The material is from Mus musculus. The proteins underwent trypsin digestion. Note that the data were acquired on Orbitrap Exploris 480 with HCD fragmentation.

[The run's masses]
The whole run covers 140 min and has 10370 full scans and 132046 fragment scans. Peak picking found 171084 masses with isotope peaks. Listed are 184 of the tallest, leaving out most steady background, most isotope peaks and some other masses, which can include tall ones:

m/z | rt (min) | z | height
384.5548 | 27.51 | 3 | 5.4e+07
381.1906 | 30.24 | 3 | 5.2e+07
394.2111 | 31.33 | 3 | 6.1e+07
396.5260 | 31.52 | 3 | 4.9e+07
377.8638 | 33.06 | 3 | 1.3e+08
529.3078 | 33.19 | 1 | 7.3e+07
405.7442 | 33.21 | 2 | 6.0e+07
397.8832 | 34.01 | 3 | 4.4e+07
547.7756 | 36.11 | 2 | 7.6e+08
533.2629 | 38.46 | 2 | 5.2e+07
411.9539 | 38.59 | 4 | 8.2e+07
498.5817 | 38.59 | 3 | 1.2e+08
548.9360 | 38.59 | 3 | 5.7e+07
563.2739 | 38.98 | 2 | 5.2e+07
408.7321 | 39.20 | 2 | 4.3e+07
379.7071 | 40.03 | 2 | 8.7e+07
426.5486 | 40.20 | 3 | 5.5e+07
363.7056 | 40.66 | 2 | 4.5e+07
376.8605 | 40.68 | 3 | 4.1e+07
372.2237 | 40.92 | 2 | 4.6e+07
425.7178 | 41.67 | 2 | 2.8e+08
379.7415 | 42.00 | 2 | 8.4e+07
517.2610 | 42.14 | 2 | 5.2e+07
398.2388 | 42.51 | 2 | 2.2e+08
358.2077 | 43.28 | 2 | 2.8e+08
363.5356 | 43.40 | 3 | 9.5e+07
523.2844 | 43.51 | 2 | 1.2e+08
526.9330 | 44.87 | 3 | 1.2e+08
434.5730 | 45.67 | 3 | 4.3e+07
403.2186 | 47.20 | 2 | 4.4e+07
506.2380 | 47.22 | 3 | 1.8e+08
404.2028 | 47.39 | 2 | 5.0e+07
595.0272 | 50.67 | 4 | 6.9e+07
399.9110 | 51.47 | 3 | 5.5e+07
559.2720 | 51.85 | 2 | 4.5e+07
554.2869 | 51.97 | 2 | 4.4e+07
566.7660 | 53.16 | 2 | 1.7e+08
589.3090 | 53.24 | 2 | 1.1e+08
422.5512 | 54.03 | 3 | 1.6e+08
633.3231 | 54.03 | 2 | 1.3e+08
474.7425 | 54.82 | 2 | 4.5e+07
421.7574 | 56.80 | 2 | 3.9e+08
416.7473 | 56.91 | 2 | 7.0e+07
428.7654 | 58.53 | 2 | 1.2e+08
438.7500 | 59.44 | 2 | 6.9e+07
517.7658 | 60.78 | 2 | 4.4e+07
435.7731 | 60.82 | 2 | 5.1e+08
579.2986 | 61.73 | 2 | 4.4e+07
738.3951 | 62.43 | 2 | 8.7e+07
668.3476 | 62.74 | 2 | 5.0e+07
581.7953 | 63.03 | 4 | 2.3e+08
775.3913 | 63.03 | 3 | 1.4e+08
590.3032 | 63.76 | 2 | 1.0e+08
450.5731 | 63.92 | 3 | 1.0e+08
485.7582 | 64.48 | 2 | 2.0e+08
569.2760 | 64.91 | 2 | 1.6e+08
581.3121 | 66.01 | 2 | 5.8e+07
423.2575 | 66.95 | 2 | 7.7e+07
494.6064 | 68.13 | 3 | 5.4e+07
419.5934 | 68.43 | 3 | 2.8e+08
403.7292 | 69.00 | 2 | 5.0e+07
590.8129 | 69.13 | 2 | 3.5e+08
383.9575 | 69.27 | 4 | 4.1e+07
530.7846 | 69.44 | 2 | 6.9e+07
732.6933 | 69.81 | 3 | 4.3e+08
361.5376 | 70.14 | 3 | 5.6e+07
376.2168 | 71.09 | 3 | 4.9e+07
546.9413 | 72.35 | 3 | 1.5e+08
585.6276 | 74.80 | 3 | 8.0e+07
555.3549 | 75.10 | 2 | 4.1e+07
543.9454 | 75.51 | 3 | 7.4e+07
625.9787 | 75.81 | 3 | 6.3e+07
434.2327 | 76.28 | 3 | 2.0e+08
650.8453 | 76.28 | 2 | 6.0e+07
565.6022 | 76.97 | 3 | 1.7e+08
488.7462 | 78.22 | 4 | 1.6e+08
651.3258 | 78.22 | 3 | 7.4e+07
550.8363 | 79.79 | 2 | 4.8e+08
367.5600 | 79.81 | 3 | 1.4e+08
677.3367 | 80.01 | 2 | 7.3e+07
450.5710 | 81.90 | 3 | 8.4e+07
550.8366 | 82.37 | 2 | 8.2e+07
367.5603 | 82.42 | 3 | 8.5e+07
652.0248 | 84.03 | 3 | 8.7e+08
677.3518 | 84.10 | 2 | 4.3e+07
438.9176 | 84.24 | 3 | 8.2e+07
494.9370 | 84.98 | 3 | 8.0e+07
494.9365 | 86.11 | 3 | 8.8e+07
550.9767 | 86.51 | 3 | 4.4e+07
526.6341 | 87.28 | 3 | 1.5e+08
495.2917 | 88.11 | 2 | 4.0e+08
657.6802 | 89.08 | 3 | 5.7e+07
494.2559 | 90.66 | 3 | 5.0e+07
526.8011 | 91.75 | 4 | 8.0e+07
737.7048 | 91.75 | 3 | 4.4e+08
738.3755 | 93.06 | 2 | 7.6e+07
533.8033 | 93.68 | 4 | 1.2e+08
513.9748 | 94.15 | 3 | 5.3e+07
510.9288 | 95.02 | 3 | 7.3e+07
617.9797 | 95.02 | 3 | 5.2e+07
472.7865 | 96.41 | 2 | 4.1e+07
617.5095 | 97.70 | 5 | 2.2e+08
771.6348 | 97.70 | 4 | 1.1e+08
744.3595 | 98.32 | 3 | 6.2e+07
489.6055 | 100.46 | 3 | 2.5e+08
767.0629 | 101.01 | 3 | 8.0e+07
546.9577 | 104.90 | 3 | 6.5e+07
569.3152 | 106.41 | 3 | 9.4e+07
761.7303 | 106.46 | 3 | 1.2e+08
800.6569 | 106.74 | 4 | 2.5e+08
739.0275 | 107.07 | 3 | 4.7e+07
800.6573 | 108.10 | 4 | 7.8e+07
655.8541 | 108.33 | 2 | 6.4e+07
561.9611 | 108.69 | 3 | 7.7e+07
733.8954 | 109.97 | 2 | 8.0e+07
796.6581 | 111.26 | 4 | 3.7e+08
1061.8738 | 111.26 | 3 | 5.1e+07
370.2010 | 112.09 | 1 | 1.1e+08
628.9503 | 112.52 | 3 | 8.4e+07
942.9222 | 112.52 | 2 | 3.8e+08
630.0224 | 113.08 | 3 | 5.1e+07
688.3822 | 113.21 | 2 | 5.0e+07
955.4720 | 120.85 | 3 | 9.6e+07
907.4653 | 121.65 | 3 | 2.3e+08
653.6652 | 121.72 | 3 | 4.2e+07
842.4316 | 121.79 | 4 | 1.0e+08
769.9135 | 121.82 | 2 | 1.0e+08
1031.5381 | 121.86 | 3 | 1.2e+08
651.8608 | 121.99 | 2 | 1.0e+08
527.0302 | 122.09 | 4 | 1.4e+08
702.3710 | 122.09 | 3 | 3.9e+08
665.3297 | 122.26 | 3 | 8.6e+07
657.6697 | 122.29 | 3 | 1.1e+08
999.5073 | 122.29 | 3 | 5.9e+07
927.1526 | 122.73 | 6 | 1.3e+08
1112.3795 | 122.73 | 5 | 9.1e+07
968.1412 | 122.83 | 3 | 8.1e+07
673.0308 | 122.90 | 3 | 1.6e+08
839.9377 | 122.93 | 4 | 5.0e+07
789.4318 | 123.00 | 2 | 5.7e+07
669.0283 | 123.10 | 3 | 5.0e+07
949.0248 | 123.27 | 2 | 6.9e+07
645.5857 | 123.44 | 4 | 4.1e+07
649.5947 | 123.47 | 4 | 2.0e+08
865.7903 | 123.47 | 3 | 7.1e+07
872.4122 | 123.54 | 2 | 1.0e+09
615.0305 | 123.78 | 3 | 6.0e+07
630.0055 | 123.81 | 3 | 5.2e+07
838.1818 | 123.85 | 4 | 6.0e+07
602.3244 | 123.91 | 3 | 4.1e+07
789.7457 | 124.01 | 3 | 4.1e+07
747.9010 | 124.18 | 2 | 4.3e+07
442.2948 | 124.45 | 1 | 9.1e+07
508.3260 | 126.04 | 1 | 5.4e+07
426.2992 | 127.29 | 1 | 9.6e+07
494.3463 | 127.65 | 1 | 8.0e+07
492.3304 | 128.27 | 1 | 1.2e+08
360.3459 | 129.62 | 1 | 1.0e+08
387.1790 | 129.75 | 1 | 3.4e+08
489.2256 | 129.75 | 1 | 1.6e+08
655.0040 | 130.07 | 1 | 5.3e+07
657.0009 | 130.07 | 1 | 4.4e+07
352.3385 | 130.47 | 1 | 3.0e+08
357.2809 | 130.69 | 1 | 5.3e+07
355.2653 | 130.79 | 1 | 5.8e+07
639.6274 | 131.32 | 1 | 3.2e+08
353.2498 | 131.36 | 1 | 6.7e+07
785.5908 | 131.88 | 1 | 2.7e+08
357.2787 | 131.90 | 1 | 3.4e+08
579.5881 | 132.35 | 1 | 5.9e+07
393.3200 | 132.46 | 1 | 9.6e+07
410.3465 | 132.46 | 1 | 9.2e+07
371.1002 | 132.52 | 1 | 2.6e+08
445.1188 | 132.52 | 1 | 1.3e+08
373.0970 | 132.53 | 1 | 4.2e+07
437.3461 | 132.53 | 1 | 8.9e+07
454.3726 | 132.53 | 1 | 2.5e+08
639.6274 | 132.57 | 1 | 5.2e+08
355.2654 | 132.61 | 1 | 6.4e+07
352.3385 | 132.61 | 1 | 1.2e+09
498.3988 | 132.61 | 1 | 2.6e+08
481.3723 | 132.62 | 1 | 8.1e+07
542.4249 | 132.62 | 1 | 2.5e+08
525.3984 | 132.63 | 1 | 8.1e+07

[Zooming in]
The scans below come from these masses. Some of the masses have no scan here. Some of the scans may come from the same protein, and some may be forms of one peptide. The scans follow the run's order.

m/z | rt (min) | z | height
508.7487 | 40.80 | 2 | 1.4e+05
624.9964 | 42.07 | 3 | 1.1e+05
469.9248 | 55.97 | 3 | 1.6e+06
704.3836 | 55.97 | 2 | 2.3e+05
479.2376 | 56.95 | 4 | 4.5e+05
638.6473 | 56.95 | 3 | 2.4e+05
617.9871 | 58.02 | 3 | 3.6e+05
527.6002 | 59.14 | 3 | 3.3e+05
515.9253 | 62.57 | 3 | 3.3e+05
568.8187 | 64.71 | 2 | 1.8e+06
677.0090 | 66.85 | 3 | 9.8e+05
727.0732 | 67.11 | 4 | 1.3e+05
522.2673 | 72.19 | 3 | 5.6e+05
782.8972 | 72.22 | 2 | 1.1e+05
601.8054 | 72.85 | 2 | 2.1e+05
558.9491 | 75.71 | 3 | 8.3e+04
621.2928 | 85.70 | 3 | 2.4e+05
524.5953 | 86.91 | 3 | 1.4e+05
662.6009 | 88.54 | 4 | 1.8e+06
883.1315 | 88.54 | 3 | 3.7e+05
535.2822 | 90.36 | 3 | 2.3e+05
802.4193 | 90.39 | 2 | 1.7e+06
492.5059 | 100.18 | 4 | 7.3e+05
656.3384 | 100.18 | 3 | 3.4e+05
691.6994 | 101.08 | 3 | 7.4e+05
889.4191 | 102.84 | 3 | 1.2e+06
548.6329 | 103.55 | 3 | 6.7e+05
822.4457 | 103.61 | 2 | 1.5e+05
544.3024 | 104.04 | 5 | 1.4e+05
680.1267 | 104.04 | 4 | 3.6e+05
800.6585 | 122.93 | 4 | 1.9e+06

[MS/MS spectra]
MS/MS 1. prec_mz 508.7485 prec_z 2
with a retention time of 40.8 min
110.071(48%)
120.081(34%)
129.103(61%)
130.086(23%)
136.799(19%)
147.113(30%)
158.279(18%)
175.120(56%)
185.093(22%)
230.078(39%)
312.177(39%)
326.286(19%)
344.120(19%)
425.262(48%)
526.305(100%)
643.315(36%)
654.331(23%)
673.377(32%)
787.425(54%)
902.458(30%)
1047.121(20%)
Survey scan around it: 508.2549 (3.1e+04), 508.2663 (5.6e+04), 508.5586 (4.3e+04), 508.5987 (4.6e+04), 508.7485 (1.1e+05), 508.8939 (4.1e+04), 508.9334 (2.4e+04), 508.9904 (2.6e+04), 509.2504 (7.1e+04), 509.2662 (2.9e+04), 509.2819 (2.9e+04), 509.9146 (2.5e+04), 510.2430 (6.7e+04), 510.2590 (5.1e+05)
Assignments:
mz,ion
175.120,y1
312.177,y2
425.262,y3
526.305,y4
673.377,y5
787.425,y6
902.458,y7
230.078,b2
344.120,b3
110.071,Imm-H
120.081,Imm-F
Proposed peptides:
* NDNFTIHR: 99%
Protein: von Willebrand factor A domain-containing protein 5A (Vwa5a, Q99KC8)

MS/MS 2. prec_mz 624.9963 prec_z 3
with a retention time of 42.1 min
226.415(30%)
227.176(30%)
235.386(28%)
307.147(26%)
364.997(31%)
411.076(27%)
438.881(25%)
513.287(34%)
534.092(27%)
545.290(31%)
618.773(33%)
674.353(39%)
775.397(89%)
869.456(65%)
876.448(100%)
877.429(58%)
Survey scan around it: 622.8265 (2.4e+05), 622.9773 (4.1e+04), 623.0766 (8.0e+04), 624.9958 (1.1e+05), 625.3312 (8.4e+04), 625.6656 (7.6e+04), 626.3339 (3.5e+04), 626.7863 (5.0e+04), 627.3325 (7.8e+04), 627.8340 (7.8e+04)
Assignments:
mz,ion
674.353,y5
775.397,y6
876.448,y7
513.287,b4
869.456,b7
Proposed peptides:
* LRQDLQDKTTEEQLR: 90%
Protein: Nucleoprotein TPR (Tpr, F6ZDS4)

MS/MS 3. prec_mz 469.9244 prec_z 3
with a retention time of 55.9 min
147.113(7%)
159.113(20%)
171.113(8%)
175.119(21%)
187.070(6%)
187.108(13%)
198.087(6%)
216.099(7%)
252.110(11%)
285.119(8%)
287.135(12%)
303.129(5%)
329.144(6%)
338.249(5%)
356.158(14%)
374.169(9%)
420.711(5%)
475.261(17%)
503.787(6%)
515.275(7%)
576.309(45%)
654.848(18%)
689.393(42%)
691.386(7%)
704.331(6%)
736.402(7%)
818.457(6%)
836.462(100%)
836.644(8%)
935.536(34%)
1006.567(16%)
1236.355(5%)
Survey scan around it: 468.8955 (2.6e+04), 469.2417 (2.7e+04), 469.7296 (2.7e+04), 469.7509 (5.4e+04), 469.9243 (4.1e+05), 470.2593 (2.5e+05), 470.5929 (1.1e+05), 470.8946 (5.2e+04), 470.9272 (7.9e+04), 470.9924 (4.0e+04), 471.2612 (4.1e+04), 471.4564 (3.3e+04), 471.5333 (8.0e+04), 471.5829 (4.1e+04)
Assignments:
mz,ion
175.119,y1
475.261,y4
576.309,y5
689.393,y6
836.462,y7
935.536,y8
1006.567,y9
503.787,y9++
654.848,y13++
187.108,b2
818.457,y7-H2O
159.113,a2
171.113,internal AV
198.087,internal GGT-H2O
216.099,internal GGT
287.135,internal GGTA
303.129,internal SGGT
Proposed peptides:
* VSGGTAVFITGKDR: 99%
Protein: von Willebrand factor A domain-containing protein 5A (Vwa5a, Q99KC8)

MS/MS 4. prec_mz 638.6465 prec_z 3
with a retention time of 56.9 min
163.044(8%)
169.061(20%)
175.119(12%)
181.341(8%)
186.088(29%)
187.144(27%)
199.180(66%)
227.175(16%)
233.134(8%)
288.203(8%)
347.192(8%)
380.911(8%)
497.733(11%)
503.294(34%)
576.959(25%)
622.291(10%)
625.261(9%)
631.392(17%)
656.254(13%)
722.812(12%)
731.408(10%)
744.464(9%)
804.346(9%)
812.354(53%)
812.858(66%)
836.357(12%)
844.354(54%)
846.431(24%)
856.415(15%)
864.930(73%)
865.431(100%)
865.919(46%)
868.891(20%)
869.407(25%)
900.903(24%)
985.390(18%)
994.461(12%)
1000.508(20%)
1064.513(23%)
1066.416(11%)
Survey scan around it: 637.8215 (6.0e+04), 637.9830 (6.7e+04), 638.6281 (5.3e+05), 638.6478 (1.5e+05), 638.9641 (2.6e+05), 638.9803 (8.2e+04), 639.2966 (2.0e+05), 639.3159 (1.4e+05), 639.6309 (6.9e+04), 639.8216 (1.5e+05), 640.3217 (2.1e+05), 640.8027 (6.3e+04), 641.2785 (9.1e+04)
Assignments:
mz,ion
175.119,y1
288.203,y2
503.294,y4
631.392,y5
864.930,y15++
576.959,y15+++
186.088,b2
856.415,y15-NH3++
169.061,b2-NH3
865.431,y15++ 13C
Proposed peptides:
* GQPGDRDDVDDLKSQLR: 90%
Protein: Nucleoprotein TPR (Tpr, F6ZDS4)

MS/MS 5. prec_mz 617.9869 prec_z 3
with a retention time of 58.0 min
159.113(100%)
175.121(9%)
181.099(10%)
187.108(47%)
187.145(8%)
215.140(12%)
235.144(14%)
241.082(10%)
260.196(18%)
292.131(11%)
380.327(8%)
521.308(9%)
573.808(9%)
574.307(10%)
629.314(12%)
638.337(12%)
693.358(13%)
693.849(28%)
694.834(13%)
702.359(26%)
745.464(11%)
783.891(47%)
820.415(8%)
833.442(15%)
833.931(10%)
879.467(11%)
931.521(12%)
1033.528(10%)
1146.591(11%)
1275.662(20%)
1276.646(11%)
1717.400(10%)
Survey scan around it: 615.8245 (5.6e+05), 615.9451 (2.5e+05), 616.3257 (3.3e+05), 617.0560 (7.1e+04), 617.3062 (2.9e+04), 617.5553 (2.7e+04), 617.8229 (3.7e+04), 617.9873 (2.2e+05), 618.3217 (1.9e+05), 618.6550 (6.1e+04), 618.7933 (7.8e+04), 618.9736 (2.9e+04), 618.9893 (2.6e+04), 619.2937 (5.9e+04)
Assignments:
mz,ion
260.196,y2
931.521,y8
573.808,y10++
1275.662,y11
702.359,y12++
783.891,y13++
187.108,b2
693.358,y12-H2O++
693.849,y12-NH3++
159.113,a2
292.131,internal YQ
574.307,y10++ 13C
Proposed peptides:
* SVVYQETNGETRVEIK: 99%
Protein: Phosphoribosyl pyrophosphate synthase-associated protein 1 (Prpsap1, Q9D0M1)

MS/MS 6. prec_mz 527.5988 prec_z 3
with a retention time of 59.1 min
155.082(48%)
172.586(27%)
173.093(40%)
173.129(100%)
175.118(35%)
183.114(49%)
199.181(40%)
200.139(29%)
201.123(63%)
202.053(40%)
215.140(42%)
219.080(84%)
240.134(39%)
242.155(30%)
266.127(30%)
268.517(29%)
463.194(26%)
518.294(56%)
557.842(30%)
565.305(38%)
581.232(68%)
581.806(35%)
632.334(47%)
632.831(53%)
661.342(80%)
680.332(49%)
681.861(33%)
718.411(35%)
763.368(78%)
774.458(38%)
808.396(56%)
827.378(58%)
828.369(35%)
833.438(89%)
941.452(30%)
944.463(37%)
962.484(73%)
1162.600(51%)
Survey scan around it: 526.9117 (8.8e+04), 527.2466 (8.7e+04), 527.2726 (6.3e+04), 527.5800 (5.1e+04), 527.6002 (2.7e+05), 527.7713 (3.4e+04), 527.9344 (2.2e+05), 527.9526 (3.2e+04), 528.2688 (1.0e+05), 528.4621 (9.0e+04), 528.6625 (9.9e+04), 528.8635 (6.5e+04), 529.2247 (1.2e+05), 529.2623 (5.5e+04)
Assignments:
mz,ion
518.294,y4
718.411,y6
833.438,y7
962.484,y8
1162.600,y10
581.806,y10++
681.861,y12++
219.080,b2
944.463,y8-H2O
155.082,b2-CH4SO
Proposed peptides:
* AM(ox)VTSLEDSLNKEK: 99%
Protein: Nucleoprotein TPR (Tpr, F6ZDS4)

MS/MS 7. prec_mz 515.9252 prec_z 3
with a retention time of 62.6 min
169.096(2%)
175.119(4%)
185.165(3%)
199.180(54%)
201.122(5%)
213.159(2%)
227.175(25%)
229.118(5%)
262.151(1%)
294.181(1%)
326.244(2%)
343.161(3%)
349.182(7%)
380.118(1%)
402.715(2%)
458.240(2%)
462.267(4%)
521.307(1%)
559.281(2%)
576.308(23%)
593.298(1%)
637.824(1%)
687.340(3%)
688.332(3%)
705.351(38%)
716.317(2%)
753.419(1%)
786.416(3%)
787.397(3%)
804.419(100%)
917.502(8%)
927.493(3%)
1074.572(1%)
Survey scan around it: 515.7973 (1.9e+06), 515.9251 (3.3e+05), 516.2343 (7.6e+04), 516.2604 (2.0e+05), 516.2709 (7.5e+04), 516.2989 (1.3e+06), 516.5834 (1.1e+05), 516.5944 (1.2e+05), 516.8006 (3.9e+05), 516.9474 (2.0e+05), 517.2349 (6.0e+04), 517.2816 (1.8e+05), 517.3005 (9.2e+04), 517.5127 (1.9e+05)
Assignments:
mz,ion
175.119,y1
927.493,y8
1074.572,y9
637.824,y11++
343.161,b4
593.298,y10-H2O++
Proposed peptides:
* SSPAEFSSSQHLLR: 90%
Protein: GRB2-associated-binding protein 2 (Gab2, Q9Z1S8)
Probably co-isolated: LIVENLSSR (2+, m/z 515.80): b2 227.175, y2 262.151, b3 326.244, y3 349.182, y4 462.267, y5 576.308, y6 705.351, y7 804.419, y8 917.502

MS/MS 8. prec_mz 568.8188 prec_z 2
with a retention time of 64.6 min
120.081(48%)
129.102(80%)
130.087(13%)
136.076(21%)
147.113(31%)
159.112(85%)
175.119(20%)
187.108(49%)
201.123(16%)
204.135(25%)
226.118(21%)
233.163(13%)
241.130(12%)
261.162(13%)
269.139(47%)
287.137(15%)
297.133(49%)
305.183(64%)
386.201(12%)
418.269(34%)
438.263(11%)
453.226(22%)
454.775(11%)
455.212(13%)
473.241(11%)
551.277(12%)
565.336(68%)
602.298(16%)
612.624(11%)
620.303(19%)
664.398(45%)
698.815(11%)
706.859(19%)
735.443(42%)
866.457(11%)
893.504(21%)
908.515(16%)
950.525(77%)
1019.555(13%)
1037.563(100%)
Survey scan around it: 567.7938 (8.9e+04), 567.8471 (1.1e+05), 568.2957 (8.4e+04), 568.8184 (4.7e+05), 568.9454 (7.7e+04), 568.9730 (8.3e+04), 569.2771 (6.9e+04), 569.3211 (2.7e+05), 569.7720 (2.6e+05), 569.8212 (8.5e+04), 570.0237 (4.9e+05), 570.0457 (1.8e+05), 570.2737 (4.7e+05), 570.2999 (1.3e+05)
Relative to scan 3, the neutral mass is about 271.13 Da lighter. Shared peaks include scan 3's b2. Moved by the same mass: scan 3's y4 to 204.135 (y2 here), y5 to 305.183 (y3 here), y6 to 418.269 (y4 here), y7 to 565.336 (y5 here), y8 to 664.398 (y6 here).
Assignments:
mz,ion
147.113,y1
204.135,y2
305.183,y3
418.269,y4
565.336,y5
664.398,y6
735.443,y7
893.504,y9
950.525,y10
1037.563,y11
187.108,b2
473.241,b6
129.102,y1-H2O
130.087,y1-NH3
1019.555,y11-H2O
226.118,b3-H2O
159.112,a2
233.163,internal FI-CO
261.162,internal FI
287.137,internal GGTA
120.081,Imm-F
Proposed peptides:
* VSGGTAVFITGK: 99%
Protein: von Willebrand factor A domain-containing protein 5A (Vwa5a, Q99KC8)

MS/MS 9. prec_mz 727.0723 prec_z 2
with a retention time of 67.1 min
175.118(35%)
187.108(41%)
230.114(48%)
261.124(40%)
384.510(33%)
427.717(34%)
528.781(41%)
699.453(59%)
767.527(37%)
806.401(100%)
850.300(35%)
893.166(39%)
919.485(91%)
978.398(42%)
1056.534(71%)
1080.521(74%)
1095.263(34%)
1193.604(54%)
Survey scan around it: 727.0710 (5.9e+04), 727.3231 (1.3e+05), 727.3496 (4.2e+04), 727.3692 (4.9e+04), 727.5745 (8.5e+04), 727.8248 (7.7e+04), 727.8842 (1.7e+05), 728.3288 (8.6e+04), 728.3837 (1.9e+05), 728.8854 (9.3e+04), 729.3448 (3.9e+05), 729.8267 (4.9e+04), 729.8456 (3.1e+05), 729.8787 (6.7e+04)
Assignments: no assignments
Proposed peptides: no reliable match

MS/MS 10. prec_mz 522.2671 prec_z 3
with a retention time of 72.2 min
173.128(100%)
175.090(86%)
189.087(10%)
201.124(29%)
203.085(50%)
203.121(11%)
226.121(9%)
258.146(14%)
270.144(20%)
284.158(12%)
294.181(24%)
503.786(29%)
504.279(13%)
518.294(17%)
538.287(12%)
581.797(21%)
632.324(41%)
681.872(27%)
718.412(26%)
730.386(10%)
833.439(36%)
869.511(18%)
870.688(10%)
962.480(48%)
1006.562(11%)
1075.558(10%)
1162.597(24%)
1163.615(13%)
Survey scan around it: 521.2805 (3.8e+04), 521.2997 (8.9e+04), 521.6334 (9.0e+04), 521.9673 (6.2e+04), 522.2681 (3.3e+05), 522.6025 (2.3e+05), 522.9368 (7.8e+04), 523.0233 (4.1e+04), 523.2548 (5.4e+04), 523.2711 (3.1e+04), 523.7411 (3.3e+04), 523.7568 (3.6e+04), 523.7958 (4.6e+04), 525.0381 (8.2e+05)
Relative to scan 6, this peptide measures about 16.00 Da lighter. The peaks in common include scan 6's y4, y6, y7, y8, y10, y10++ and y12++. Moved by the same mass: scan 6's b2 to 203.085.
Assignments:
mz,ion
518.294,y4
718.412,y6
833.439,y7
962.480,y8
1075.558,y9
538.287,y9++
1162.597,y10
581.797,y10++
632.324,y11++
681.872,y12++
203.085,b2
258.146,y2-H2O
175.090,a2
173.128,internal VT-CO
189.087,internal TS
201.124,internal VT
Proposed peptides:
* AMVTSLEDSLNKEK: 99%
Protein: Nucleoprotein TPR (Tpr, F6ZDS4)

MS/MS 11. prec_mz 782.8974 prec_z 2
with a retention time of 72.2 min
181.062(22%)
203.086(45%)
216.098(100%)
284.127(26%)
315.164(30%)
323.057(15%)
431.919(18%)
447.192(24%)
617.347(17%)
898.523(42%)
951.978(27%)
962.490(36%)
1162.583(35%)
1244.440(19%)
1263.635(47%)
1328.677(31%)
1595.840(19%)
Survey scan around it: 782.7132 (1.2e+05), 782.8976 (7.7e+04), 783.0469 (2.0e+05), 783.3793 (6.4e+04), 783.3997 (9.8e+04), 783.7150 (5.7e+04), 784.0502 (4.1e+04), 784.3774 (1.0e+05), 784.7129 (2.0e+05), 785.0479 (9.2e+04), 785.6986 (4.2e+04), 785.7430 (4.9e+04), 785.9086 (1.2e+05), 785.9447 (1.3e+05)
Same neutral mass as scan 10, at another charge and at about the same time. The peaks in common include that scan's b2, y8 and y10.
Assignments:
mz,ion
962.490,y8
1162.583,y10
1263.635,y11
203.086,b2
315.164,internal SLN
Proposed peptides:
* AMVTSLEDSLNKEK: 90%
Protein: Nucleoprotein TPR (Tpr, F6ZDS4)

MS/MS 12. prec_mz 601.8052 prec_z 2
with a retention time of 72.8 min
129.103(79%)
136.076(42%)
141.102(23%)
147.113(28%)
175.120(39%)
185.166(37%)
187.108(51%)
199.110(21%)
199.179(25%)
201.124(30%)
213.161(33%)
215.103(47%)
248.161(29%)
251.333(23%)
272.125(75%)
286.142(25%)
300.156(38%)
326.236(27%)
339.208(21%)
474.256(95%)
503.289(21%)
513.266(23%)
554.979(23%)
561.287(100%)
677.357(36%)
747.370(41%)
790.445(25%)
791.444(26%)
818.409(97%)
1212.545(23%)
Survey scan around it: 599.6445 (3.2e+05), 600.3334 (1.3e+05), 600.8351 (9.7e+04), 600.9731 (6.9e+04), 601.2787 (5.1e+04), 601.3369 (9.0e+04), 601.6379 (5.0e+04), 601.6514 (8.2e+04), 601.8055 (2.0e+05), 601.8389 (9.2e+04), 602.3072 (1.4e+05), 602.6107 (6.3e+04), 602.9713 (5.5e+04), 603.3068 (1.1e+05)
Assignments:
mz,ion
147.113,y1
248.161,y2
474.256,y4
561.287,y5
747.370,y6
818.409,y7
215.103,b2
272.125,b3
129.103,y1-H2O
187.108,a2
286.142,internal DGI
Proposed peptides:
* VDGIAWSPETK: 99%
Protein: Nucleoporin Nup37 (Nup37, Q9CWU9)

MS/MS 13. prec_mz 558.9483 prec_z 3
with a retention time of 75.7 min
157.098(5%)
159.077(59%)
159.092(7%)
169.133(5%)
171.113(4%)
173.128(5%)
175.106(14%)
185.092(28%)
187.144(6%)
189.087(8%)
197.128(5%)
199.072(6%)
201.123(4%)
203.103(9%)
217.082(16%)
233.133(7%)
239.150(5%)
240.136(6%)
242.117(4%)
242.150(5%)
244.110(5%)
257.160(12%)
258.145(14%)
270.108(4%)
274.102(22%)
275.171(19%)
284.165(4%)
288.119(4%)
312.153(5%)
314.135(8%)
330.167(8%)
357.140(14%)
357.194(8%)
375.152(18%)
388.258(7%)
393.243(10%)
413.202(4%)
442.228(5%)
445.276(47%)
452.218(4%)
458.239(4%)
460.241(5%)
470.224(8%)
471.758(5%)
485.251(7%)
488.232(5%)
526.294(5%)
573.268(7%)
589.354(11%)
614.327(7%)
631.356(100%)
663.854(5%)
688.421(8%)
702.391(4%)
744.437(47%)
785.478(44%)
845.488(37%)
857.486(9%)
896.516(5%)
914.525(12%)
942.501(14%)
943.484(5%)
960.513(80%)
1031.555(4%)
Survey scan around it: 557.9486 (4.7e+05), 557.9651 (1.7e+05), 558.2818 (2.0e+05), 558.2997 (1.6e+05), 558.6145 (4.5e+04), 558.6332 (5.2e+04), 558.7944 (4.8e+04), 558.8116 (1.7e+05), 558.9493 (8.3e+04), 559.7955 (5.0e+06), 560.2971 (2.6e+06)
Assignments:
mz,ion
631.356,y5
744.437,y6
845.488,y7
1031.555,y9
201.123,b2
330.167,b3
257.160,y2-NH3
614.327,y5-NH3
312.153,b3-H2O
173.128,a2
270.108,internal GET-H2O
288.119,internal GET
Proposed peptides:
* LSEQDAGETITQQVR: 90%
Protein: Zinc finger protein 84 (Zfp84, Q9D654)

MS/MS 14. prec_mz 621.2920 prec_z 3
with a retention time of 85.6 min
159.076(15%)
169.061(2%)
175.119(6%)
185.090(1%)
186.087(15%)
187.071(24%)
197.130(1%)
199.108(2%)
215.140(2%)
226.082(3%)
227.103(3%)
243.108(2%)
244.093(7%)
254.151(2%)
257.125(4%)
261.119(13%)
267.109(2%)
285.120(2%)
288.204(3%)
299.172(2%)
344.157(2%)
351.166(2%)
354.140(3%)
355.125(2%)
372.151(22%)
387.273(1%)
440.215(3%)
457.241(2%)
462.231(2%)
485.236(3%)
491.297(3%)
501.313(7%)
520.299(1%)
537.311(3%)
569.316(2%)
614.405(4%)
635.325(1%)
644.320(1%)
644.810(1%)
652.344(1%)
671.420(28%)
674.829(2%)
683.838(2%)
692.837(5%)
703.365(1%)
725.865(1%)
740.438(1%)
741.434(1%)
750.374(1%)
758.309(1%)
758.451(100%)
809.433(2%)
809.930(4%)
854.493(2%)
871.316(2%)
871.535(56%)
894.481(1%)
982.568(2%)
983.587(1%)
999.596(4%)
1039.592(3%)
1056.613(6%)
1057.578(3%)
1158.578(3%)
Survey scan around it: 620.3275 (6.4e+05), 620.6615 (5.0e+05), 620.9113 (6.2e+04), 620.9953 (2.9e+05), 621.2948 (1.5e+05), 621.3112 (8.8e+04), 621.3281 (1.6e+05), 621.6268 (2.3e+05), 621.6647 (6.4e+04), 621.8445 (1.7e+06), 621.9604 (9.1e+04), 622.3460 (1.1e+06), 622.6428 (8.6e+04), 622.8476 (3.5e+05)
Assignments:
mz,ion
175.119,y1
537.311,y4
652.344,y5
894.481,y7
1158.578,y9
644.320,y10++
692.837,y11++
635.325,y5-NH3
683.838,y11-H2O++
Proposed peptides:
* ESFNPETYELDKSFR: 90%
Protein: Selenide, water dikinase 1 (Sephs1, Q8BH69)
Probably co-isolated: DAGQISGLNVLR (2+, m/z 621.84): b2 187.071, b3 244.093, y2 288.204, b4 372.151, y3 387.273, b5 485.236, y4 501.313, y6 671.420, y7 758.451, y8 871.535, y9 999.596, y10 1056.613

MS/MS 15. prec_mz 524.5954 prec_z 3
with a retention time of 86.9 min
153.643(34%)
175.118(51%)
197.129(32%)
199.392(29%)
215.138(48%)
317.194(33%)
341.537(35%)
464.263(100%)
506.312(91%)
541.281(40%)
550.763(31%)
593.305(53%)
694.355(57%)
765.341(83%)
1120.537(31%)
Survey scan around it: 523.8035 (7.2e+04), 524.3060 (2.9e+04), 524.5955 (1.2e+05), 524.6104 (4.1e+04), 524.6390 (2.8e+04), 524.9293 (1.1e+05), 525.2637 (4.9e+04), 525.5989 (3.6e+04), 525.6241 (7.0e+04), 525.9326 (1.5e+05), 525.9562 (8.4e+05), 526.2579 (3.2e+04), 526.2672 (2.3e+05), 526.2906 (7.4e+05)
Assignments:
mz,ion
175.118,y1
317.194,y3
464.263,y4
593.305,y5
694.355,y6
765.341,b7
197.129,internal LT-H2O
215.138,internal LT
Proposed peptides:
* KDFSATDLTEFAAR: 90%
Protein: 3-ketoacyl-CoA thiolase, mitochondrial (Acaa2, Q8BWT1)

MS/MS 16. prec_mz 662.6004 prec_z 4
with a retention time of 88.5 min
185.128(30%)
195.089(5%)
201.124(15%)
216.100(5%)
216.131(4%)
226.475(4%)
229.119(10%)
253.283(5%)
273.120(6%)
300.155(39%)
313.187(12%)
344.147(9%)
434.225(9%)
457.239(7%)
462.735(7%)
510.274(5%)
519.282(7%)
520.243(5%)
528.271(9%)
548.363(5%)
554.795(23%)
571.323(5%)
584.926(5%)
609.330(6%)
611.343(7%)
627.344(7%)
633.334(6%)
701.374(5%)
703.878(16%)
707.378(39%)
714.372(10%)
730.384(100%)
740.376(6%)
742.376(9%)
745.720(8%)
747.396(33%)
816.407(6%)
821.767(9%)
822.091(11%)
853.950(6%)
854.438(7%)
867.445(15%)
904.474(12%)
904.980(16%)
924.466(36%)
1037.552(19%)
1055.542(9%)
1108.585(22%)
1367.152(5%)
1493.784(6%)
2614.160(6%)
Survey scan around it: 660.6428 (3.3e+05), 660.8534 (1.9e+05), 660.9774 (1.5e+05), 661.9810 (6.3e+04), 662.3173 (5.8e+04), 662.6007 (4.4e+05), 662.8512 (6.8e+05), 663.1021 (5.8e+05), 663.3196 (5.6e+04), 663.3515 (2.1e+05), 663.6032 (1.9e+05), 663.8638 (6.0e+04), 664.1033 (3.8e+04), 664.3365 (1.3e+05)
Assignments:
mz,ion
520.243,y6
633.334,y7
730.384,y8
867.445,y9
434.225,y9++
924.466,y10
462.735,y10++
1037.552,y11
519.282,y11++
1108.585,y12
554.795,y12++
611.343,y13++
703.878,y16++
1493.784,y17
747.396,y17++
853.950,y19++
904.474,y20++
707.378,y23+++
745.720,y24+++
185.128,b2
300.155,b3
528.271,b5
1055.542,b10
510.274,y11-H2O++
195.089,internal GH
201.124,internal LD-CO
216.100,internal TN
229.119,internal LD
273.120,internal SGGA
313.187,internal PSK
344.147,internal DLD
627.344,internal PSKTNV
904.980,y20++ 13C
Proposed peptides:
* ALDLDPSKTNVSGGAIALGHPLGGSGSR: 99%
Protein: 3-ketoacyl-CoA thiolase, mitochondrial (Acaa2, Q8BWT1)

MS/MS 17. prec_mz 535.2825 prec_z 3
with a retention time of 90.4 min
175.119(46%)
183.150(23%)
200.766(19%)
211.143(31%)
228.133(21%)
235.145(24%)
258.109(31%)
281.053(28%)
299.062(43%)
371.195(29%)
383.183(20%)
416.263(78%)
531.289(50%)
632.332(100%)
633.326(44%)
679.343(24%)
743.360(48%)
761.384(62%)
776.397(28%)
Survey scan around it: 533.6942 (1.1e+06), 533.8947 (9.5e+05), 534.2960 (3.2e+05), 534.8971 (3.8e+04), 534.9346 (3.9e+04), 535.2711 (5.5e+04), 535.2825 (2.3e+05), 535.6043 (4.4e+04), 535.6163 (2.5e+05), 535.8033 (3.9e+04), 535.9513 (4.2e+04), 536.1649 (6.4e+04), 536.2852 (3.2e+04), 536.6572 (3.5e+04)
Assignments:
mz,ion
175.119,y1
416.263,y4
531.289,y5
632.332,y6
761.384,y7
633.326,b5
235.145,a2
183.150,internal LP-CO
211.143,internal LP
228.133,internal VQ
258.109,internal QE
371.195,internal QEL
Proposed peptides:
* YVQELPLETDGALR: 90%
Protein: von Willebrand factor A domain-containing protein 5A (Vwa5a, Q99KC8)

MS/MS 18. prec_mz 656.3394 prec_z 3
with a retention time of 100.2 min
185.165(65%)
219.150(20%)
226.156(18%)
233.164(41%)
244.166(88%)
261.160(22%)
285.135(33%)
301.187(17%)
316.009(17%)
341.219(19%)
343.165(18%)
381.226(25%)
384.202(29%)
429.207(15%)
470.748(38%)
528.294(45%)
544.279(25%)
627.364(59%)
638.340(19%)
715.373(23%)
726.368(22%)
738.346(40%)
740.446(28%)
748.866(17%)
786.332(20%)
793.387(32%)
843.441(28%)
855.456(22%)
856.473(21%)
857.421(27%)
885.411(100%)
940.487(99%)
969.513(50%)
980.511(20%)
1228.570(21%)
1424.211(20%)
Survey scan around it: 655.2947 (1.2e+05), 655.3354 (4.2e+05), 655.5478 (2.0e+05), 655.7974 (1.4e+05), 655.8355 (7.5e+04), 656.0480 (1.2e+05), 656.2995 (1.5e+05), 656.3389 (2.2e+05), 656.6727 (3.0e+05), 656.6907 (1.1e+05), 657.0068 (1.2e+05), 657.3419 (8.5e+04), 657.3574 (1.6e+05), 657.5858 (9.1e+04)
Assignments:
mz,ion
244.166,y2
381.226,y3
528.294,y4
627.364,y5
740.446,y6
969.513,y8
738.346,b7
885.411,b8
226.156,y2-H2O
185.165,a2
857.421,a8
233.164,internal FI-CO
261.160,internal FI
285.135,internal FH
343.165,internal IND
384.202,internal VFH
Proposed peptides:
* VLEGHSDFINDLVFHPK: 99%
Protein: Nucleoporin Nup37 (Nup37, Q9CWU9)

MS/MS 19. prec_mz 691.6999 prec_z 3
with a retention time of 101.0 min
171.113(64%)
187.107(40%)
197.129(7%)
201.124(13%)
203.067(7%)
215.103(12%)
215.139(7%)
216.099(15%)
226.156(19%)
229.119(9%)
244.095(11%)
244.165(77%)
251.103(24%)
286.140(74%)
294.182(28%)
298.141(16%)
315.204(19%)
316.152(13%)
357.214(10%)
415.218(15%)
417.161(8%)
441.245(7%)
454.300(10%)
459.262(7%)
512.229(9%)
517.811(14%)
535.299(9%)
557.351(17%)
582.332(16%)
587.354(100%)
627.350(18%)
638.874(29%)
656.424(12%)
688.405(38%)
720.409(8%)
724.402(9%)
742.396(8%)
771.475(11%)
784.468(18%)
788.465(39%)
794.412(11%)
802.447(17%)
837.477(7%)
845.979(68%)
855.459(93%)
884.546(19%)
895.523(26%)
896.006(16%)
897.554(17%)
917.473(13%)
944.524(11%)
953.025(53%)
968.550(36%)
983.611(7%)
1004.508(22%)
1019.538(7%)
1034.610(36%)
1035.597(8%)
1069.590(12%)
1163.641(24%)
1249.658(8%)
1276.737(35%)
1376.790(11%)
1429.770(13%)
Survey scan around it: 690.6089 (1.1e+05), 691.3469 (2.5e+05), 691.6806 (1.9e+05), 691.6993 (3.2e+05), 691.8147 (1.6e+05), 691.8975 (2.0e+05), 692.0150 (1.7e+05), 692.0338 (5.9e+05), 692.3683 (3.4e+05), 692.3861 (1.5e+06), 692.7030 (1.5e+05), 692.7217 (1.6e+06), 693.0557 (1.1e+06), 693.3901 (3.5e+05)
Assignments:
mz,ion
294.182,y2
197.129,y3++
587.354,y5
802.447,y7
917.473,y8
1004.508,y9
627.350,b5
855.459,b7
968.550,b8
1069.590,b9
535.299,b9++
215.139,a2
Proposed peptides:
* LERLDLDLTSDSQPPVFK: 99%
Protein: Transcription intermediary factor 1-beta (Trim28, Q62318)

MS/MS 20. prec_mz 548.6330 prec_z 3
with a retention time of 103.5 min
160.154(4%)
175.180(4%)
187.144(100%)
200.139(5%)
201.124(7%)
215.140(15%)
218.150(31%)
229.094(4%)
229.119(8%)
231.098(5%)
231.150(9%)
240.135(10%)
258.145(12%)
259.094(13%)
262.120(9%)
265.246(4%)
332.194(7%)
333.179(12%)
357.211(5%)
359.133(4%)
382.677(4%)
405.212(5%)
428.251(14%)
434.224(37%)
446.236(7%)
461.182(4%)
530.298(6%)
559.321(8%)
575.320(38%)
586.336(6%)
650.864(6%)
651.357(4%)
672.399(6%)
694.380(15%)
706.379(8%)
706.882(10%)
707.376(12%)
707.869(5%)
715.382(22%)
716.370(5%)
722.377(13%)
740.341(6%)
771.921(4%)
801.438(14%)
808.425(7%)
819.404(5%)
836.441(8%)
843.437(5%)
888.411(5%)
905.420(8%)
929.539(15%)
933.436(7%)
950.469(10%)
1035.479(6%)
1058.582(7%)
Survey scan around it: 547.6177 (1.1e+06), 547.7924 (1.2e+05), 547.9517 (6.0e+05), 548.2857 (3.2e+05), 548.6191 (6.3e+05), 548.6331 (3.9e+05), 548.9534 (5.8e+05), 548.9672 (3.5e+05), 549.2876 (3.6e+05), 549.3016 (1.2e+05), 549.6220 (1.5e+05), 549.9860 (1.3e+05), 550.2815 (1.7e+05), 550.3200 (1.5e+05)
Assignments:
mz,ion
332.194,y3
446.236,y4
559.321,y5
672.399,y6
801.438,y7
929.539,y8
1058.582,y9
586.336,y10++
650.864,y11++
715.382,y12++
771.921,y13++
215.140,b2
843.437,b7
258.145,y2-NH3
706.379,y12-H2O++
187.144,a2
706.882,y12-H2O++ 13C
Proposed peptides:
* TIEELEKELLNGQK: 99%
Protein: Glycerol-3-phosphate dehydrogenase 1-like protein (Gpd1l, Q3ULJ0)
Probably co-isolated: KEVAFFNNFLTDAK (3+, m/z 548.62): y2 218.150, y3 333.179, b3 357.211, b4 428.251, y4 434.224, b5 575.320, y6 694.380, y7 808.425, b8 950.469

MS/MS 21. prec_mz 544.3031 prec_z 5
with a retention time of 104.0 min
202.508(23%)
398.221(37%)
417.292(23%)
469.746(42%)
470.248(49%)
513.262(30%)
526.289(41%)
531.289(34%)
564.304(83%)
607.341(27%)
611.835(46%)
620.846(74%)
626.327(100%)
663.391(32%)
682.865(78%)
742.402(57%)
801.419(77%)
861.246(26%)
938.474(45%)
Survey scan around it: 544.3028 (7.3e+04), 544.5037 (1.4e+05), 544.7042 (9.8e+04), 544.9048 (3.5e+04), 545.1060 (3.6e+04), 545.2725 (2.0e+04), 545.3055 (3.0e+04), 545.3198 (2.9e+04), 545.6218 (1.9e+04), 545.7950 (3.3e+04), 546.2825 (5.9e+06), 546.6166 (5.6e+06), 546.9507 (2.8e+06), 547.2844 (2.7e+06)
Assignments:
mz,ion
531.289,y4
801.419,y7
938.474,y8
469.746,y8++
526.289,y9++
626.327,y11++
682.865,y12++
742.402,b6
564.304,b9++
620.846,b10++
611.835,b10-H2O++
470.248,y8++ 13C
Proposed peptides:
* KEIEELKQELILAEIHNGVEQVR: 90%
Protein: Aminoacyl tRNA synthase complex-interacting multifunctional protein 1 (Aimp1, P31230)

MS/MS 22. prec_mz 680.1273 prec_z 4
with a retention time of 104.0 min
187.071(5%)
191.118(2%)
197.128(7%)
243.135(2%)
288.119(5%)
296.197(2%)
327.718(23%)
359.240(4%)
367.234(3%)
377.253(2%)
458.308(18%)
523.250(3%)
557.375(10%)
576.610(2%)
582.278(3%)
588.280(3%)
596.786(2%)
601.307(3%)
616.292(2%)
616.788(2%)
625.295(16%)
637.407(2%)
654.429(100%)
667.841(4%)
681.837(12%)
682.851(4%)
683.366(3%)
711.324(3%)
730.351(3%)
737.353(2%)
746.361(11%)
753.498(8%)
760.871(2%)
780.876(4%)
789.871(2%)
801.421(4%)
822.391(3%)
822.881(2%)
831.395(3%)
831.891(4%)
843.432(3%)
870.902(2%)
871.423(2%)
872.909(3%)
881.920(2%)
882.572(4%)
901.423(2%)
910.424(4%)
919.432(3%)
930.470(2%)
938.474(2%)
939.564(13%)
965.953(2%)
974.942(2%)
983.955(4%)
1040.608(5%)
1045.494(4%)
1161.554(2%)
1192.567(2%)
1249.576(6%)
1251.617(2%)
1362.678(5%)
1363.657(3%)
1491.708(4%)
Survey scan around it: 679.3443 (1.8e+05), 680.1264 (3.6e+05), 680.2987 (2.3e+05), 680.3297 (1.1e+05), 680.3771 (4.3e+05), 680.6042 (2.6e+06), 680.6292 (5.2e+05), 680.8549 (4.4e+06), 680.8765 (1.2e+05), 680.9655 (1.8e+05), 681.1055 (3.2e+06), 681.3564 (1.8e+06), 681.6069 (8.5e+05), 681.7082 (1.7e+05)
Assignments:
mz,ion
801.421,y7
938.474,y8
Proposed peptides:
* KEIEELKQELILAEIHNGVEQVR: 60%
* none of these: 40%
Protein: Aminoacyl tRNA synthase complex-interacting multifunctional protein 1 (Aimp1, P31230), if the peptide is right
Probably co-isolated: KTFSHELSDFGLESTTGEVPVVAIR (4+, m/z 680.60): y3 359.240, y4 458.308, y5 557.375, b5 601.307, y6 654.429, b6 730.351, y7 753.498, b7 843.432, b8 930.470, y9 939.564, y10 1040.608, b9 1045.494, b10 1192.567, b13 1491.708

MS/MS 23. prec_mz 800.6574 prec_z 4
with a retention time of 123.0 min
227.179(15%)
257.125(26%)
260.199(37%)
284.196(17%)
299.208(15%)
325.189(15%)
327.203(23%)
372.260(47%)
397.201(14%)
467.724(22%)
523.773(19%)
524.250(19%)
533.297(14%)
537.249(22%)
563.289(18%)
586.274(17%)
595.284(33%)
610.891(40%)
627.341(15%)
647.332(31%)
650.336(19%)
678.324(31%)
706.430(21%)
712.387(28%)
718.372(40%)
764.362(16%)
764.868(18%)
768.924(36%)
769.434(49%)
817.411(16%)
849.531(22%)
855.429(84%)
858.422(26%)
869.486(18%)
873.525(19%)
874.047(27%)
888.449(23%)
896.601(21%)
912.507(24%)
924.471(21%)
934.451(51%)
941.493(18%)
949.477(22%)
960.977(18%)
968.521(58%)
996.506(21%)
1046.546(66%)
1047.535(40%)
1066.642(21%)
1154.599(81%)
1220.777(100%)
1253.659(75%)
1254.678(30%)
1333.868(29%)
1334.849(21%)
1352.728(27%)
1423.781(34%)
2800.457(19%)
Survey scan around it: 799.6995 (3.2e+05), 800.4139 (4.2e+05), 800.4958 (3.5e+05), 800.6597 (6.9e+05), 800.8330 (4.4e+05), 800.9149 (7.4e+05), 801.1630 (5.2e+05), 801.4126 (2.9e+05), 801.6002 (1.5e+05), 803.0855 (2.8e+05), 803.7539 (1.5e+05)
Assignments:
mz,ion
260.199,y2
533.297,y5
647.332,y6
718.372,y7
855.429,y8
968.521,y9
1154.599,y10
1253.659,y11
627.341,y11++
1352.728,y12
1423.781,y13
712.387,y13++
768.924,y14++
912.507,y17++
257.125,b3
934.451,b9
467.724,b9++
595.284,b12++
888.449,b17++
586.274,b12-H2O++
284.196,internal VLA
678.324,internal PAKHED
Proposed peptides:
* AANPAKHEDPSAWSTVLAVVWLHANGTDLK with an M+1 precursor: 90%
Protein: von Willebrand factor A domain-containing protein 5A (Vwa5a, Q99KC8)

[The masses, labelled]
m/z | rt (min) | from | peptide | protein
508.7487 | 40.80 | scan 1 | NDNFTIHR | Vwa5a
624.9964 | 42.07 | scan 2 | LRQDLQDKTTEEQLR | Tpr
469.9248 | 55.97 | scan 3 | VSGGTAVFITGKDR | Vwa5a
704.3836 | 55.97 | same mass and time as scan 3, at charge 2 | VSGGTAVFITGKDR | Vwa5a
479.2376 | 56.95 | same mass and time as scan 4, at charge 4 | GQPGDRDDVDDLKSQLR | Tpr
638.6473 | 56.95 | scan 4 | GQPGDRDDVDDLKSQLR | Tpr
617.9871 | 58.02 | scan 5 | SVVYQETNGETRVEIK | Prpsap1
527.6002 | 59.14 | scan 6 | AM(ox)VTSLEDSLNKEK | Tpr
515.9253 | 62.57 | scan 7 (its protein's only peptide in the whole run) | SSPAEFSSSQHLLR | Gab2 (rests on one peptide)
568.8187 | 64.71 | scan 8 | VSGGTAVFITGK | Vwa5a
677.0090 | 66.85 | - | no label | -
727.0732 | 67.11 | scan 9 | no label | -
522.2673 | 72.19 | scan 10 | AMVTSLEDSLNKEK | Tpr
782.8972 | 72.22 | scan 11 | AMVTSLEDSLNKEK | Tpr
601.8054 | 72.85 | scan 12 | VDGIAWSPETK | Nup37
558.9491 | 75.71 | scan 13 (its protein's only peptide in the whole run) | LSEQDAGETITQQVR | Zfp84 (rests on one peptide)
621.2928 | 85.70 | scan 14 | ESFNPETYELDKSFR | Sephs1
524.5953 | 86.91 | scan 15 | KDFSATDLTEFAAR | Acaa2
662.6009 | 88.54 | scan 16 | ALDLDPSKTNVSGGAIALGHPLGGSGSR | Acaa2
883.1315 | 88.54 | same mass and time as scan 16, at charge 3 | ALDLDPSKTNVSGGAIALGHPLGGSGSR | Acaa2
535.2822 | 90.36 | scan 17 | YVQELPLETDGALR | Vwa5a
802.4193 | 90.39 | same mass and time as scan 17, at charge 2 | YVQELPLETDGALR | Vwa5a
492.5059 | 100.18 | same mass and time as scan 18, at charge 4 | VLEGHSDFINDLVFHPK | Nup37
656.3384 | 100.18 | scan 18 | VLEGHSDFINDLVFHPK | Nup37
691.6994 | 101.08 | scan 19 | LERLDLDLTSDSQPPVFK | Trim28
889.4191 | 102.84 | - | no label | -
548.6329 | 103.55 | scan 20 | TIEELEKELLNGQK | Gpd1l
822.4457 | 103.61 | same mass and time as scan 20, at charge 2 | TIEELEKELLNGQK | Gpd1l
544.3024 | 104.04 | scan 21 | KEIEELKQELILAEIHNGVEQVR | Aimp1
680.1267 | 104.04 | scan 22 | KEIEELKQELILAEIHNGVEQVR (uncertain) | Aimp1, if the peptide is right
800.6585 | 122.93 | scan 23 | AANPAKHEDPSAWSTVLAVVWLHANGTDLK with an M+1 precursor | Vwa5a

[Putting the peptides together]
- Scans 1, 3, 8, 17 and 23: 5 peptides of von Willebrand factor A domain-containing protein 5A (Vwa5a, Q99KC8). These scans cover residues 129-142, 436-449, 540-547 and 720-749 of its 793 residues.
- Scans 2, 4, 6, 10 and 11: 3 peptides of Nucleoprotein TPR (Tpr, F6ZDS4). These scans cover residues 1000-1016, 1041-1054 and 1602-1616 of its 2431 residues.
- Scans 12 and 18: 2 peptides of Nucleoporin Nup37 (Nup37, Q9CWU9). These scans cover residues 75-85 and 119-135 of its 326 residues.
- Scans 15 and 16: 2 peptides of 3-ketoacyl-CoA thiolase, mitochondrial (Acaa2, Q8BWT1). These scans cover residues 25-38 and 333-360 of its 397 residues.